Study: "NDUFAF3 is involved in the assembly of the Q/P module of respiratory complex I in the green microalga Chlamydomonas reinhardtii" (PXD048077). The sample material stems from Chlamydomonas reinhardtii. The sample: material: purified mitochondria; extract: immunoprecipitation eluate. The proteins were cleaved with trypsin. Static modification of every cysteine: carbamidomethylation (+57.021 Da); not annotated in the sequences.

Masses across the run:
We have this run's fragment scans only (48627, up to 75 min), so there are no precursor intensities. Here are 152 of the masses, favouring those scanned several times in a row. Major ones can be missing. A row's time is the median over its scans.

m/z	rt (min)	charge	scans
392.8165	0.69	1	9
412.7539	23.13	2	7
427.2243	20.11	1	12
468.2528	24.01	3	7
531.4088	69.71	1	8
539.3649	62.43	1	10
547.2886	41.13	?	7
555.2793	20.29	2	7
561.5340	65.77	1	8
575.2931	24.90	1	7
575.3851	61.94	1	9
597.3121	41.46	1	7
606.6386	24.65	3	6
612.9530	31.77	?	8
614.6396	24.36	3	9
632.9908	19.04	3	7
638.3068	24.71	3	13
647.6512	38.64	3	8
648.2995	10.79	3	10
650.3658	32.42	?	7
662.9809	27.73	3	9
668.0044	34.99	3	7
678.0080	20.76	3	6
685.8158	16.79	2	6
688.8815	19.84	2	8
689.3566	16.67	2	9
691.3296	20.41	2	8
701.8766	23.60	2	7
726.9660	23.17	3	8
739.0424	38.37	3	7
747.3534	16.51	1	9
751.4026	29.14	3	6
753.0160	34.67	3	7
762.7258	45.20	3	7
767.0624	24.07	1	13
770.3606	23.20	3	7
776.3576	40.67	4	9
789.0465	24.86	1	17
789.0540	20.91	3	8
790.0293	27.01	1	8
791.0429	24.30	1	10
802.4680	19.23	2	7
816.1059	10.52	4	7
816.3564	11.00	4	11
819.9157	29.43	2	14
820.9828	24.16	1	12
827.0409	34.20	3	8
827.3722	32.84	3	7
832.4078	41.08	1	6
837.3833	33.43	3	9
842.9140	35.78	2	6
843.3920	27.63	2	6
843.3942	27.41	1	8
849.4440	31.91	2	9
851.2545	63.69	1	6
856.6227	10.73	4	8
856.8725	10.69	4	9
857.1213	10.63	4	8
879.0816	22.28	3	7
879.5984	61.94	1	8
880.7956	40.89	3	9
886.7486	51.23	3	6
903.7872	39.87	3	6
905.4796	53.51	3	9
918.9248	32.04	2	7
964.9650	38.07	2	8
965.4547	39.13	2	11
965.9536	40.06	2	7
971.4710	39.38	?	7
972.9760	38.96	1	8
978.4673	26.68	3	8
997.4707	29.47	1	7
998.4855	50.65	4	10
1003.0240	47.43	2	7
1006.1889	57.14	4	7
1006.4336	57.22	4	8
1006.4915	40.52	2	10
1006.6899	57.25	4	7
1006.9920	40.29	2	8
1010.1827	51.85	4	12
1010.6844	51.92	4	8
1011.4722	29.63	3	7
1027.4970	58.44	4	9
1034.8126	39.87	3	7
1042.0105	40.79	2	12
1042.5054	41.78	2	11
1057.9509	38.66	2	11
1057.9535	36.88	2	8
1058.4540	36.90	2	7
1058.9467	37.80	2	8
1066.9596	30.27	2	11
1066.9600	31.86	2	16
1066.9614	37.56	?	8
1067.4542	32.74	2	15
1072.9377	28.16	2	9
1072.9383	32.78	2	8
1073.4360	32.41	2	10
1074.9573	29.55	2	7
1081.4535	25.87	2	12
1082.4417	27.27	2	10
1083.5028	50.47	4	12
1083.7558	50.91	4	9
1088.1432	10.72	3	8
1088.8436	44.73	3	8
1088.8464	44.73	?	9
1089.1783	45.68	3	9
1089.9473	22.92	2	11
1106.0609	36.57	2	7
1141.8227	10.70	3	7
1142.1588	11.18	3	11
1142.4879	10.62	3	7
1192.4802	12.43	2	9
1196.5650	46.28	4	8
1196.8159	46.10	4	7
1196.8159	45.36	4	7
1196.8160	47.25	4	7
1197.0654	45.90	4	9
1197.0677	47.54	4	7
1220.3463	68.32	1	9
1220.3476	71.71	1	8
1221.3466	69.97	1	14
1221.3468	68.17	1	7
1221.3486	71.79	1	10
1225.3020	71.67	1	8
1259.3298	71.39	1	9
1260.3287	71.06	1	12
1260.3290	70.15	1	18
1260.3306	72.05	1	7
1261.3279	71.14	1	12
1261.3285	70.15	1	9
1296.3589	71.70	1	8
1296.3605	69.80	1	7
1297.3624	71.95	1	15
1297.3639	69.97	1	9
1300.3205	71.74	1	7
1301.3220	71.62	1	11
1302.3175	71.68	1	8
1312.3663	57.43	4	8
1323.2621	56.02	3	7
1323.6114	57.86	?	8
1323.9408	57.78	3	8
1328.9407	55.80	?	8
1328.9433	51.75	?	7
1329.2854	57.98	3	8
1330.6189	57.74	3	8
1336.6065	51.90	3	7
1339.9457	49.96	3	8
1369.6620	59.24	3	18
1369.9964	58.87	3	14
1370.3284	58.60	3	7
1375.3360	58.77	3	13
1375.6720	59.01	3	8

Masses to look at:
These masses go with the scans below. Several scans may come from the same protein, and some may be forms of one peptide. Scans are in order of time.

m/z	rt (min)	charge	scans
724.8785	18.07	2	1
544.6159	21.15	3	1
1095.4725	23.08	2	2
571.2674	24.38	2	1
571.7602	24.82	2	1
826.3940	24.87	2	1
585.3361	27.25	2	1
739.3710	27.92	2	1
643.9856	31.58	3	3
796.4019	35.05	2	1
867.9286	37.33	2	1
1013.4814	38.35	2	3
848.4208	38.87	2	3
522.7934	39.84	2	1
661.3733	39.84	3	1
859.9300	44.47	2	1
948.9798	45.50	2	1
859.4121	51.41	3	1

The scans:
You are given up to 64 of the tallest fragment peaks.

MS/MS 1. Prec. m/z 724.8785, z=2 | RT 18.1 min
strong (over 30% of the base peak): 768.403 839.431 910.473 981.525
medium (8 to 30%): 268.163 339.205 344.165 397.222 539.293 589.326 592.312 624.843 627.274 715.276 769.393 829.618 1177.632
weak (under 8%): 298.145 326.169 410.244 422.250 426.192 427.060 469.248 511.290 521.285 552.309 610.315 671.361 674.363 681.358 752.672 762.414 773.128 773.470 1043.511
Peptide: RVDAAPASPGPPASR, 0.55; alternatively RVDAPAASPGPPASR, 0.05
Two adjacent residues could be the other way round.
Protein: Uncharacterized protein (CHLRE_16g675851v5, A0A2K3CVE4), if the peptide is right
What each peak is (first sequence): y9 = 839.431, b7 = 681.358, b8 = 768.403, b6-H2O = 592.312

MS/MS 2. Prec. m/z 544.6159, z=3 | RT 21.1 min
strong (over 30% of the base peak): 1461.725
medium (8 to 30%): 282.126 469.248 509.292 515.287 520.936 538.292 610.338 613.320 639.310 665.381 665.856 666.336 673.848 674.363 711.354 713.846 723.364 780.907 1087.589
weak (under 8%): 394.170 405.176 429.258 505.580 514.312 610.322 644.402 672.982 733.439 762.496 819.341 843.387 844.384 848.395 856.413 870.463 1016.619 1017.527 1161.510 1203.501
Peptide: AVDQMADEKGEVVIK, 0.90
Protein: Succinate--CoA ligase [ADP-forming] subunit beta, mitochondrial (CHLRE_17g703700v5, A8IQ05)
What each peak is: y6 = 644.402, y10 = 1087.589, y12++ = 673.848, y13 = 1461.725, y14++ = 780.907, y14+++ = 520.936

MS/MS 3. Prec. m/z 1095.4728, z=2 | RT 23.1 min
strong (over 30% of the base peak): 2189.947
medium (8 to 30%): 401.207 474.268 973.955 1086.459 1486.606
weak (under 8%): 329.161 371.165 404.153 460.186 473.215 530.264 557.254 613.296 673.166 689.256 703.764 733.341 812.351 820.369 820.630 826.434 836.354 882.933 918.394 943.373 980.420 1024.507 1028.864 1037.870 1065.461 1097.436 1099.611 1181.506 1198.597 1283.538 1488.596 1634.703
Peptide: AAGGGGWFGSSSSSSSSGSDAGAGAK, 0.90
Protein: Prostaglandin E synthase 2 (CHLRE_07g319100v5, A0A2K3DIW8)
What each peak is: y6 = 474.268, y9 = 733.341, y10 = 820.369, y18 = 1486.606, b6 = 371.165, b7 = 557.254, b15 = 1283.538, precursor-H2O++ = 1086.459

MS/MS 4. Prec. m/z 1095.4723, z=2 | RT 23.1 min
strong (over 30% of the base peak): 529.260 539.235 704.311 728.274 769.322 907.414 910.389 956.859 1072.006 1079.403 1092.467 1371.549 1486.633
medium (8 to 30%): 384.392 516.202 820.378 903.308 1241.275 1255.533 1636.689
Peptide: AAGGGGWFGSSSSSSSSGSDAGAGAK, 0.60
Protein: Prostaglandin E synthase 2 (CHLRE_07g319100v5, A0A2K3DIW8), if the peptide is right
What each peak is: y10 = 820.378, y11 = 907.414, y15 = 1255.533, y18 = 1486.633, y20++ = 910.389, b8 = 704.311, b7-H2O = 539.235

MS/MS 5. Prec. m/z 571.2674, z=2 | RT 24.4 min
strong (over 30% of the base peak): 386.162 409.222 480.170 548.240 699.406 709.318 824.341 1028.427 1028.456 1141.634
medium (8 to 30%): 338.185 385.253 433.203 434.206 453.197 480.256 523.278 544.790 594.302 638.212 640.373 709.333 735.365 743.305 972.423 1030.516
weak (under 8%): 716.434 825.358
Peptide: LGFDDNAAYR, 0.99
Protein: Succinate--CoA ligase [ADP-forming] subunit beta, mitochondrial (CHLRE_17g703700v5, A8IQ05)
What each peak is: y2 = 338.185, y3 = 409.222, y4 = 480.256, y5 = 594.302, y6 = 709.333, y9 = 1028.456, b4 = 433.203, b5 = 548.240

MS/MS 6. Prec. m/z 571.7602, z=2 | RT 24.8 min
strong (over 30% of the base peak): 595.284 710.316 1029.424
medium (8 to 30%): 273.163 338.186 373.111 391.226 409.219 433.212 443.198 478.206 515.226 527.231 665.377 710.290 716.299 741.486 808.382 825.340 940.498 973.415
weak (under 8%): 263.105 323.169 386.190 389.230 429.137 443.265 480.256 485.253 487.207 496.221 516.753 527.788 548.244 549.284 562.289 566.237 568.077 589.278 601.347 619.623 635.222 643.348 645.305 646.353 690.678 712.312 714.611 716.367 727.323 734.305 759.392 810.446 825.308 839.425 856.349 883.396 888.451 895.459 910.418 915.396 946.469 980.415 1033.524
Against scan 5, the neutral mass is about 0.99 Da heavier. Recurring here: that scan's b4, b5, y2, y3 and y4. Moved by the same mass: that scan's y5 to 595.284, y6 to 710.316, y9 to 1029.424.
Peptide: LGFDDN(deam)AAYR, 0.99
Protein: Succinate--CoA ligase [ADP-forming] subunit beta, mitochondrial (CHLRE_17g703700v5, A8IQ05)
What each peak is: y2 = 338.186, y3 = 409.219, y4 = 480.256, y5 = 595.284, y6 = 710.316, y7 = 825.340, y9 = 1029.424, y9++ = 515.226, b4 = 433.212, b5 = 548.244, b7 = 734.305, y8-NH3++ = 478.206, b7-H2O = 716.299, internal FD = 263.105

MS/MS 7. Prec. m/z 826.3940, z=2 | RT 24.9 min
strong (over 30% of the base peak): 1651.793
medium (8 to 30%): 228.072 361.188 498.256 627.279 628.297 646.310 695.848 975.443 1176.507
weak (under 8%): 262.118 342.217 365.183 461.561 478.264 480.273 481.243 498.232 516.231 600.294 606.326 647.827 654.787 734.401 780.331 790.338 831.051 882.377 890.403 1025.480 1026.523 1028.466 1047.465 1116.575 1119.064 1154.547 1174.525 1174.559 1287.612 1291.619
Peptide: FNVHEYQGAQIMSK, 0.99
Protein: Succinate--CoA ligase [ADP-forming] subunit beta, mitochondrial (CHLRE_17g703700v5, A8IQ05)
What each peak is: y3 = 365.183, y4 = 478.264, y5 = 606.326, y7 = 734.401, y10 = 1154.547, y11 = 1291.619, y11++ = 646.310, y12++ = 695.848, b2 = 262.118, b3 = 361.188, b5 = 627.279, b6 = 790.338, b8 = 975.443, b10 = 1174.525, b11 = 1287.612, b9-H2O = 1028.466, precursor = 1651.793

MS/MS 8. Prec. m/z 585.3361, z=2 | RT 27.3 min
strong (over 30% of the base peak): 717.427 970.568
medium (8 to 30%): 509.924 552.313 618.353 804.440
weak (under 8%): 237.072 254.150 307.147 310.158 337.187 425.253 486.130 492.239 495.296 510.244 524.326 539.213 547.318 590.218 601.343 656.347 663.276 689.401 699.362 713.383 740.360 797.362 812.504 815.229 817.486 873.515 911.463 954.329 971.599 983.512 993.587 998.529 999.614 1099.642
Peptide: AGAPGVVASVVSR, 0.90
Protein: Uncharacterized protein (CHLRE_07g351600v5, A0A2K3DLD6)
What each peak is: y5 = 547.318, y6 = 618.353, y7 = 717.427, y9 = 873.515, y10 = 970.568, b7 = 552.313, internal PGV = 254.150

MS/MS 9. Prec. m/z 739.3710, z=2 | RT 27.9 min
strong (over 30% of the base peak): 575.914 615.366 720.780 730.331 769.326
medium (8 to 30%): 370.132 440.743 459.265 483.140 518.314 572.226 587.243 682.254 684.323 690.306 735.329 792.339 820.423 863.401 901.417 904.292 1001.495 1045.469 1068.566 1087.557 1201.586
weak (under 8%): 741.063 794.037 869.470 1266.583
Peptide: YIDSGQQAPPVFR, 0.90
Protein: PAS domain-containing protein (CHLRE_08g362050v5, A0A2K3DGK9)
What each peak is: y4 = 518.314, y5 = 615.366, y11 = 1201.586, b7 = 792.339, b8 = 863.401, y10-H2O = 1068.566

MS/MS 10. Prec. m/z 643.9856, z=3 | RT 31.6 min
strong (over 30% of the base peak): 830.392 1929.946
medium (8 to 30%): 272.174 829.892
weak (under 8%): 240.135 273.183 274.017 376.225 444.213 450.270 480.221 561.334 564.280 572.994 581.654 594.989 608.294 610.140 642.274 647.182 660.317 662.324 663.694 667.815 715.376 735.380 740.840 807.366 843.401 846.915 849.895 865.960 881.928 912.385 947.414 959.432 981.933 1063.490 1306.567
Peptide: (pyro)-QKPIFDMKDESQIDPR, 0.90
Protein: Succinate--CoA ligase [ADP-forming] subunit beta, mitochondrial (CHLRE_17g703700v5, A8IQ05)
What each peak is: y2 = 272.174, y6 = 715.376, y8 = 959.432, y8++ = 480.221, y12++ = 740.840, b2 = 240.135, b4 = 450.270, b7 = 843.401, b10++ = 608.294, b14++ = 829.892, precursor = 1929.946

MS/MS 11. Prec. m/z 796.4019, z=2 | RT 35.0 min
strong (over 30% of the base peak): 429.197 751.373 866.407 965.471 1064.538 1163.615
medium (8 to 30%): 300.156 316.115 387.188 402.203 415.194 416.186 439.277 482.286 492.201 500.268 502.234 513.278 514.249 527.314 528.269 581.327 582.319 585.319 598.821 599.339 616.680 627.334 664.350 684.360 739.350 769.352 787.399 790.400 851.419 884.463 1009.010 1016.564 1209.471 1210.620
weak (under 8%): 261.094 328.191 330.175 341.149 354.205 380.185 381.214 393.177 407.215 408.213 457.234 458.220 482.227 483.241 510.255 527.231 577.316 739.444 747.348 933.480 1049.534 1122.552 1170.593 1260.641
Peptide: LGEEVVVDSSAIMSR, 0.99
Protein: Prostaglandin E synthase 2 (CHLRE_07g319100v5, A0A2K3DIW8)
What each peak is: y5 = 577.316, y6 = 664.350, y7 = 751.373, y8 = 866.407, y9 = 965.471, y9++ = 483.241, y10 = 1064.538, y11 = 1163.615, y11++ = 582.319, b3 = 300.156, b4 = 429.197, b5 = 528.269, b6 = 627.334, b5-H2O = 510.255, a6 = 599.339, precursor-H2O++ = 787.399, internal GEE = 316.115, internal EEVV = 457.234

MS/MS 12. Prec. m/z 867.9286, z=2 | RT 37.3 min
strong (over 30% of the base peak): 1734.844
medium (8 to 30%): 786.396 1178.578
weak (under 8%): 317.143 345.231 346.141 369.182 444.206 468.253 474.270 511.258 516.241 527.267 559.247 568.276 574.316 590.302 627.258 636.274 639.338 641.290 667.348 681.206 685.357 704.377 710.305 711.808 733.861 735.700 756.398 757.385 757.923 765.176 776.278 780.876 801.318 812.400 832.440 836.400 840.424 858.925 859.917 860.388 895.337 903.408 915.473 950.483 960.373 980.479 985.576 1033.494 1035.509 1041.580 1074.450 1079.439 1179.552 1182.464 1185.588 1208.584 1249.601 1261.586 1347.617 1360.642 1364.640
Peptide: VGITDAQAM(ox)QMVEGLR, 0.99
Protein: Succinate--CoA ligase [ADP-forming] subunit beta, mitochondrial (CHLRE_17g703700v5, A8IQ05)
What each peak is: y3 = 345.231, y4 = 474.270, y6 = 704.377, y7 = 832.440, y10 = 1178.578, y11 = 1249.601, y12 = 1364.640, b7 = 685.357, b8 = 756.398, b9 = 903.408, b12 = 1261.586, y8-CH4SO = 915.473, y9-NH3 = 1033.494, y12-NH3 = 1347.617, y14-H2O++ = 780.876, b5-H2O = 468.253, b7-H2O = 667.348, precursor-H2O++ = 858.925

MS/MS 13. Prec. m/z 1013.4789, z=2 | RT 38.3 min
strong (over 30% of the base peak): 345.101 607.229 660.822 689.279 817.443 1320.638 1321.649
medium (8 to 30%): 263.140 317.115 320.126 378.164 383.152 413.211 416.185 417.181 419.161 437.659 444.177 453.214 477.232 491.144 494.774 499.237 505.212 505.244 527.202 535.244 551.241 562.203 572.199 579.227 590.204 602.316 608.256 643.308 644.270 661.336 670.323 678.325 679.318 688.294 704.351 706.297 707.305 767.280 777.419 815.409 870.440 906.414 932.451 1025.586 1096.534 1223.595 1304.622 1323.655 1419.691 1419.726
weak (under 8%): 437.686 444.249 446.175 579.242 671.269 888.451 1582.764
Peptide: NDDVYVPQYDISLAEER, 0.99
Protein: Acyl-coenzyme A oxidase (CHLRE_11g467350v5, A0A2K3D821)
What each peak is: y6 = 704.351, y7 = 817.443, y8 = 932.451, y10 = 1223.595, y11 = 1320.638, y11++ = 660.822, y12 = 1419.726, y13 = 1582.764, b3 = 345.101, b4 = 444.177, b5 = 607.229, b6 = 706.297, y3-NH3 = 416.185, b5-NH3 = 590.204, b6-H2O = 688.294, b6-NH3 = 689.279, a3 = 317.115, a5 = 579.242, internal VY = 263.140, internal DVY = 378.164, internal DVYV = 477.232, y11 iso1 = 1321.649

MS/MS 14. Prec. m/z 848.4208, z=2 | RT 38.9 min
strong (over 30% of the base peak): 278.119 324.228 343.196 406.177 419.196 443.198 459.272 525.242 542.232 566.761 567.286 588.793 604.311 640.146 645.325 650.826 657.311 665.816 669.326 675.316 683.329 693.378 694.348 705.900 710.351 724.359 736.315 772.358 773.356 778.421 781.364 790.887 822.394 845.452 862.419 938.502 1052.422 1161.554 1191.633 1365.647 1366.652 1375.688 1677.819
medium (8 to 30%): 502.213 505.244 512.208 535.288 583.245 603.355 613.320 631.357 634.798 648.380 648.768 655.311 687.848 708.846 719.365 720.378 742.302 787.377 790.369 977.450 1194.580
Peptide: YNQVDNKGELFGVNV, 0.99
Protein: Acyl-coenzyme A oxidase (CHLRE_11g467350v5, A0A2K3D821)
What each peak is: y5 = 535.288, y6 = 648.380, b2 = 278.119, b3 = 406.177, b4 = 505.244, b7 = 862.419, b10 = 1161.554, b12 = 1365.647, b12++ = 683.329, y6-NH3 = 631.357, b13-NH3++ = 724.359, b14-NH3++ = 781.364, b12 iso1 = 1366.652

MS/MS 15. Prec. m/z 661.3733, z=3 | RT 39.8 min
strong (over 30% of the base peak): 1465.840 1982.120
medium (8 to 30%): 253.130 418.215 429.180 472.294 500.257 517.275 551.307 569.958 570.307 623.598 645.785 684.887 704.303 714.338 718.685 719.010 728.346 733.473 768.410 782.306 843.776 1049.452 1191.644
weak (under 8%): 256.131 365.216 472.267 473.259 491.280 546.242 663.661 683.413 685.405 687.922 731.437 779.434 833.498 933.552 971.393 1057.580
Peptide: FGVNVPPGIPATTLDEVKK, 0.90
Protein: Succinate--CoA ligase [ADP-forming] subunit beta, mitochondrial (CHLRE_17g703700v5, A8IQ05)
What each peak is: y6 = 731.437, y10++ = 551.307, y13++ = 684.887, y14 = 1465.840, b4 = 418.215, b5 = 517.275, b8 = 768.410, b5-NH3 = 500.257, precursor = 1982.120

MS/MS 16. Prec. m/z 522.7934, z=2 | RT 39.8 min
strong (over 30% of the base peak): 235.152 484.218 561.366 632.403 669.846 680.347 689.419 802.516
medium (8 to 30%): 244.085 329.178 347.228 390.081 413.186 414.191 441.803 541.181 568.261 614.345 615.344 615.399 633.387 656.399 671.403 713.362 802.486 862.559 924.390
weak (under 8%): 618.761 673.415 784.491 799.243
Peptide: (pyro)-QMLGATLVTK, 0.99
Protein: Succinate--CoA ligase [ADP-forming] subunit beta, mitochondrial (CHLRE_17g703700v5, A8IQ05)
What each peak is: y3 = 347.228, y5 = 561.366, y6 = 632.403, y7 = 689.419, y8 = 802.516, b4 = 413.186, b5 = 484.218, y7-H2O = 671.403, y8-H2O = 784.491, b7-H2O = 680.347

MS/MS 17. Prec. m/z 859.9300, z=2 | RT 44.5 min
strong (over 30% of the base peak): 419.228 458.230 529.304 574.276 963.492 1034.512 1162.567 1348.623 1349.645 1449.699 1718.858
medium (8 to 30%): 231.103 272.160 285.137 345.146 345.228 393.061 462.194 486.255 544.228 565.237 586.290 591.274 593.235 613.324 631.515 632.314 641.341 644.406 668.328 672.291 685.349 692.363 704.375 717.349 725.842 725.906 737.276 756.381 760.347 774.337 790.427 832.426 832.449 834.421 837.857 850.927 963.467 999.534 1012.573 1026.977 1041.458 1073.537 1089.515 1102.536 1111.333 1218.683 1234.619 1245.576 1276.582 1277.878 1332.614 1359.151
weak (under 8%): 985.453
Against scan 12, this peptide measures about 16.00 Da lighter. The peaks in common include scan 12's b7, b8, y3, y6 and y7. Moved by the same mass: that scan's b12 to 1245.576, y10 to 1162.567, y12 to 1348.623.
Peptide: VGITDAQAMQMVEGLR, 0.99
Protein: Succinate--CoA ligase [ADP-forming] subunit beta, mitochondrial (CHLRE_17g703700v5, A8IQ05)
What each peak is: y3 = 345.228, y6 = 704.375, y7 = 832.426, y8 = 963.467, y9 = 1034.512, y10 = 1162.567, y12 = 1348.623, y13 = 1449.699, b5 = 486.255, b7 = 685.349, b8 = 756.381, b12 = 1245.576, b7-NH3 = 668.328, precursor-H2O++ = 850.927, precursor = 1718.858, internal GIT = 272.160

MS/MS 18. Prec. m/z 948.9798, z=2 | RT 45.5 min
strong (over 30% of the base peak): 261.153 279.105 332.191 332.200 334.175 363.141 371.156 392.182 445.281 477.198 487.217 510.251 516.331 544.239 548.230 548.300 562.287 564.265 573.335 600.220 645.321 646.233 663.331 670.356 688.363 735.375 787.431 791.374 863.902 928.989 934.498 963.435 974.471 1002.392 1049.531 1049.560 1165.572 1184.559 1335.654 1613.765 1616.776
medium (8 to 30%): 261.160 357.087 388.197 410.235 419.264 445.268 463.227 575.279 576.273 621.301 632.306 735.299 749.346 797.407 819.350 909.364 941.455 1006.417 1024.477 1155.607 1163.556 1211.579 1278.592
Peptide: VALYDTANDFVDGALAGGK, 0.99
Protein: Prostaglandin E synthase 2 (CHLRE_07g319100v5, A0A2K3DIW8)
What each peak is: y3 = 261.153, y4 = 332.191, y5 = 445.281, y7 = 573.335, y8 = 688.363, y9 = 787.431, y10 = 934.498, y11 = 1049.531, y12 = 1163.556, y14 = 1335.654, y16 = 1613.765, y17++ = 863.902, b5 = 562.287, b6 = 663.331, b9 = 963.435, y8-H2O = 670.356, b6-H2O = 645.321, internal LYD = 392.182, internal DFVD = 477.198

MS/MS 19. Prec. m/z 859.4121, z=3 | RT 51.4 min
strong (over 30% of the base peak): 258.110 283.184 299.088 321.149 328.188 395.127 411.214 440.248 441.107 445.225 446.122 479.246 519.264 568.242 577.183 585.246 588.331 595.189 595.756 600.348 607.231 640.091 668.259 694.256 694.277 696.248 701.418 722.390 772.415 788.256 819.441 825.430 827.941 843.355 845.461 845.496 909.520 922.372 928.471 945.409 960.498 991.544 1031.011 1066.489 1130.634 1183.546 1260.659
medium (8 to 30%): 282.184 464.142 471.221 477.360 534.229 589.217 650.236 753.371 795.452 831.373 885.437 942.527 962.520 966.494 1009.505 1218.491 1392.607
Peptide: SDCTMVEVNPLAEGLDGSLIAADAK, 0.90
Protein: Succinate--CoA ligase [ADP-forming] subunit beta, mitochondrial (CHLRE_17g703700v5, A8IQ05)
What each peak is: y6 = 588.331, y7 = 701.418, y9 = 845.461, y10 = 960.498, y15++ = 722.390, y17++ = 827.941, y20++ = 991.544, b4 = 464.142, b5 = 595.189, b6 = 694.256, b8 = 922.372, b5-H2O = 577.183, internal AEG = 258.110, internal PLA = 282.184, internal VEV = 328.188

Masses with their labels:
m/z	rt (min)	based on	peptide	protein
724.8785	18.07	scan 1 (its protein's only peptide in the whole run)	RVDAAPASPGPPASR (uncertain)	Uncharacterized protein (A0A2K3CVE4), if the peptide is right (rests on one peptide)
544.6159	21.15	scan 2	AVDQMADEKGEVVIK	Succinate--CoA ligase [ADP-forming] subunit beta, mitochondrial (A8IQ05)
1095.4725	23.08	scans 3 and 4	AAGGGGWFGSSSSSSSSGSDAGAGAK	Prostaglandin E synthase 2 (A0A2K3DIW8)
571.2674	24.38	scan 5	LGFDDNAAYR	Succinate--CoA ligase [ADP-forming] subunit beta, mitochondrial (A8IQ05)
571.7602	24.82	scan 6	LGFDDN(deam)AAYR	Succinate--CoA ligase [ADP-forming] subunit beta, mitochondrial (A8IQ05)
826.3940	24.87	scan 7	FNVHEYQGAQIMSK	Succinate--CoA ligase [ADP-forming] subunit beta, mitochondrial (A8IQ05)
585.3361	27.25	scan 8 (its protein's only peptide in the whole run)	AGAPGVVASVVSR	Uncharacterized protein (A0A2K3DLD6) (rests on one peptide)
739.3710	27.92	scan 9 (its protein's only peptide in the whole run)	YIDSGQQAPPVFR	PAS domain-containing protein (A0A2K3DGK9) (rests on one peptide)
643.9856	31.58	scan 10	(pyro)-QKPIFDMKDESQIDPR	Succinate--CoA ligase [ADP-forming] subunit beta, mitochondrial (A8IQ05)
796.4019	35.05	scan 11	LGEEVVVDSSAIMSR	Prostaglandin E synthase 2 (A0A2K3DIW8)
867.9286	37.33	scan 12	VGITDAQAM(ox)QMVEGLR	Succinate--CoA ligase [ADP-forming] subunit beta, mitochondrial (A8IQ05)
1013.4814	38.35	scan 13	NDDVYVPQYDISLAEER	Acyl-coenzyme A oxidase (A0A2K3D821)
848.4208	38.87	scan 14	YNQVDNKGELFGVNV	Acyl-coenzyme A oxidase (A0A2K3D821)
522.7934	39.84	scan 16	(pyro)-QMLGATLVTK	Succinate--CoA ligase [ADP-forming] subunit beta, mitochondrial (A8IQ05)
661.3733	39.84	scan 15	FGVNVPPGIPATTLDEVKK	Succinate--CoA ligase [ADP-forming] subunit beta, mitochondrial (A8IQ05)
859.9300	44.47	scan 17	VGITDAQAMQMVEGLR	Succinate--CoA ligase [ADP-forming] subunit beta, mitochondrial (A8IQ05)
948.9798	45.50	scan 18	VALYDTANDFVDGALAGGK	Prostaglandin E synthase 2 (A0A2K3DIW8)
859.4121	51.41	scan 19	SDCTMVEVNPLAEGLDGSLIAADAK	Succinate--CoA ligase [ADP-forming] subunit beta, mitochondrial (A8IQ05)

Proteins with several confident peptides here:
- Scans 2, 5, 6, 7, 10, 12, 15, 16, 17 and 19: 8 peptides of Succinate--CoA ligase [ADP-forming] subunit beta, mitochondrial (CHLRE_17g703700v5, A8IQ05). These scans cover residues 29-76, 111-120, 189-204 and 226-276 of its 421 residues.
- Scans 3, 11 and 18: 3 peptides of Prostaglandin E synthase 2 (CHLRE_07g319100v5, A0A2K3DIW8). These scans cover residues 150-164, 200-225 and 319-337 of its 400 residues. Scan 4 may belong here too.
- Scans 13 and 14: 2 peptides of Acyl-coenzyme A oxidase (CHLRE_11g467350v5, A0A2K3D821). These scans cover residues 55-71 and 669-683 of its 683 residues.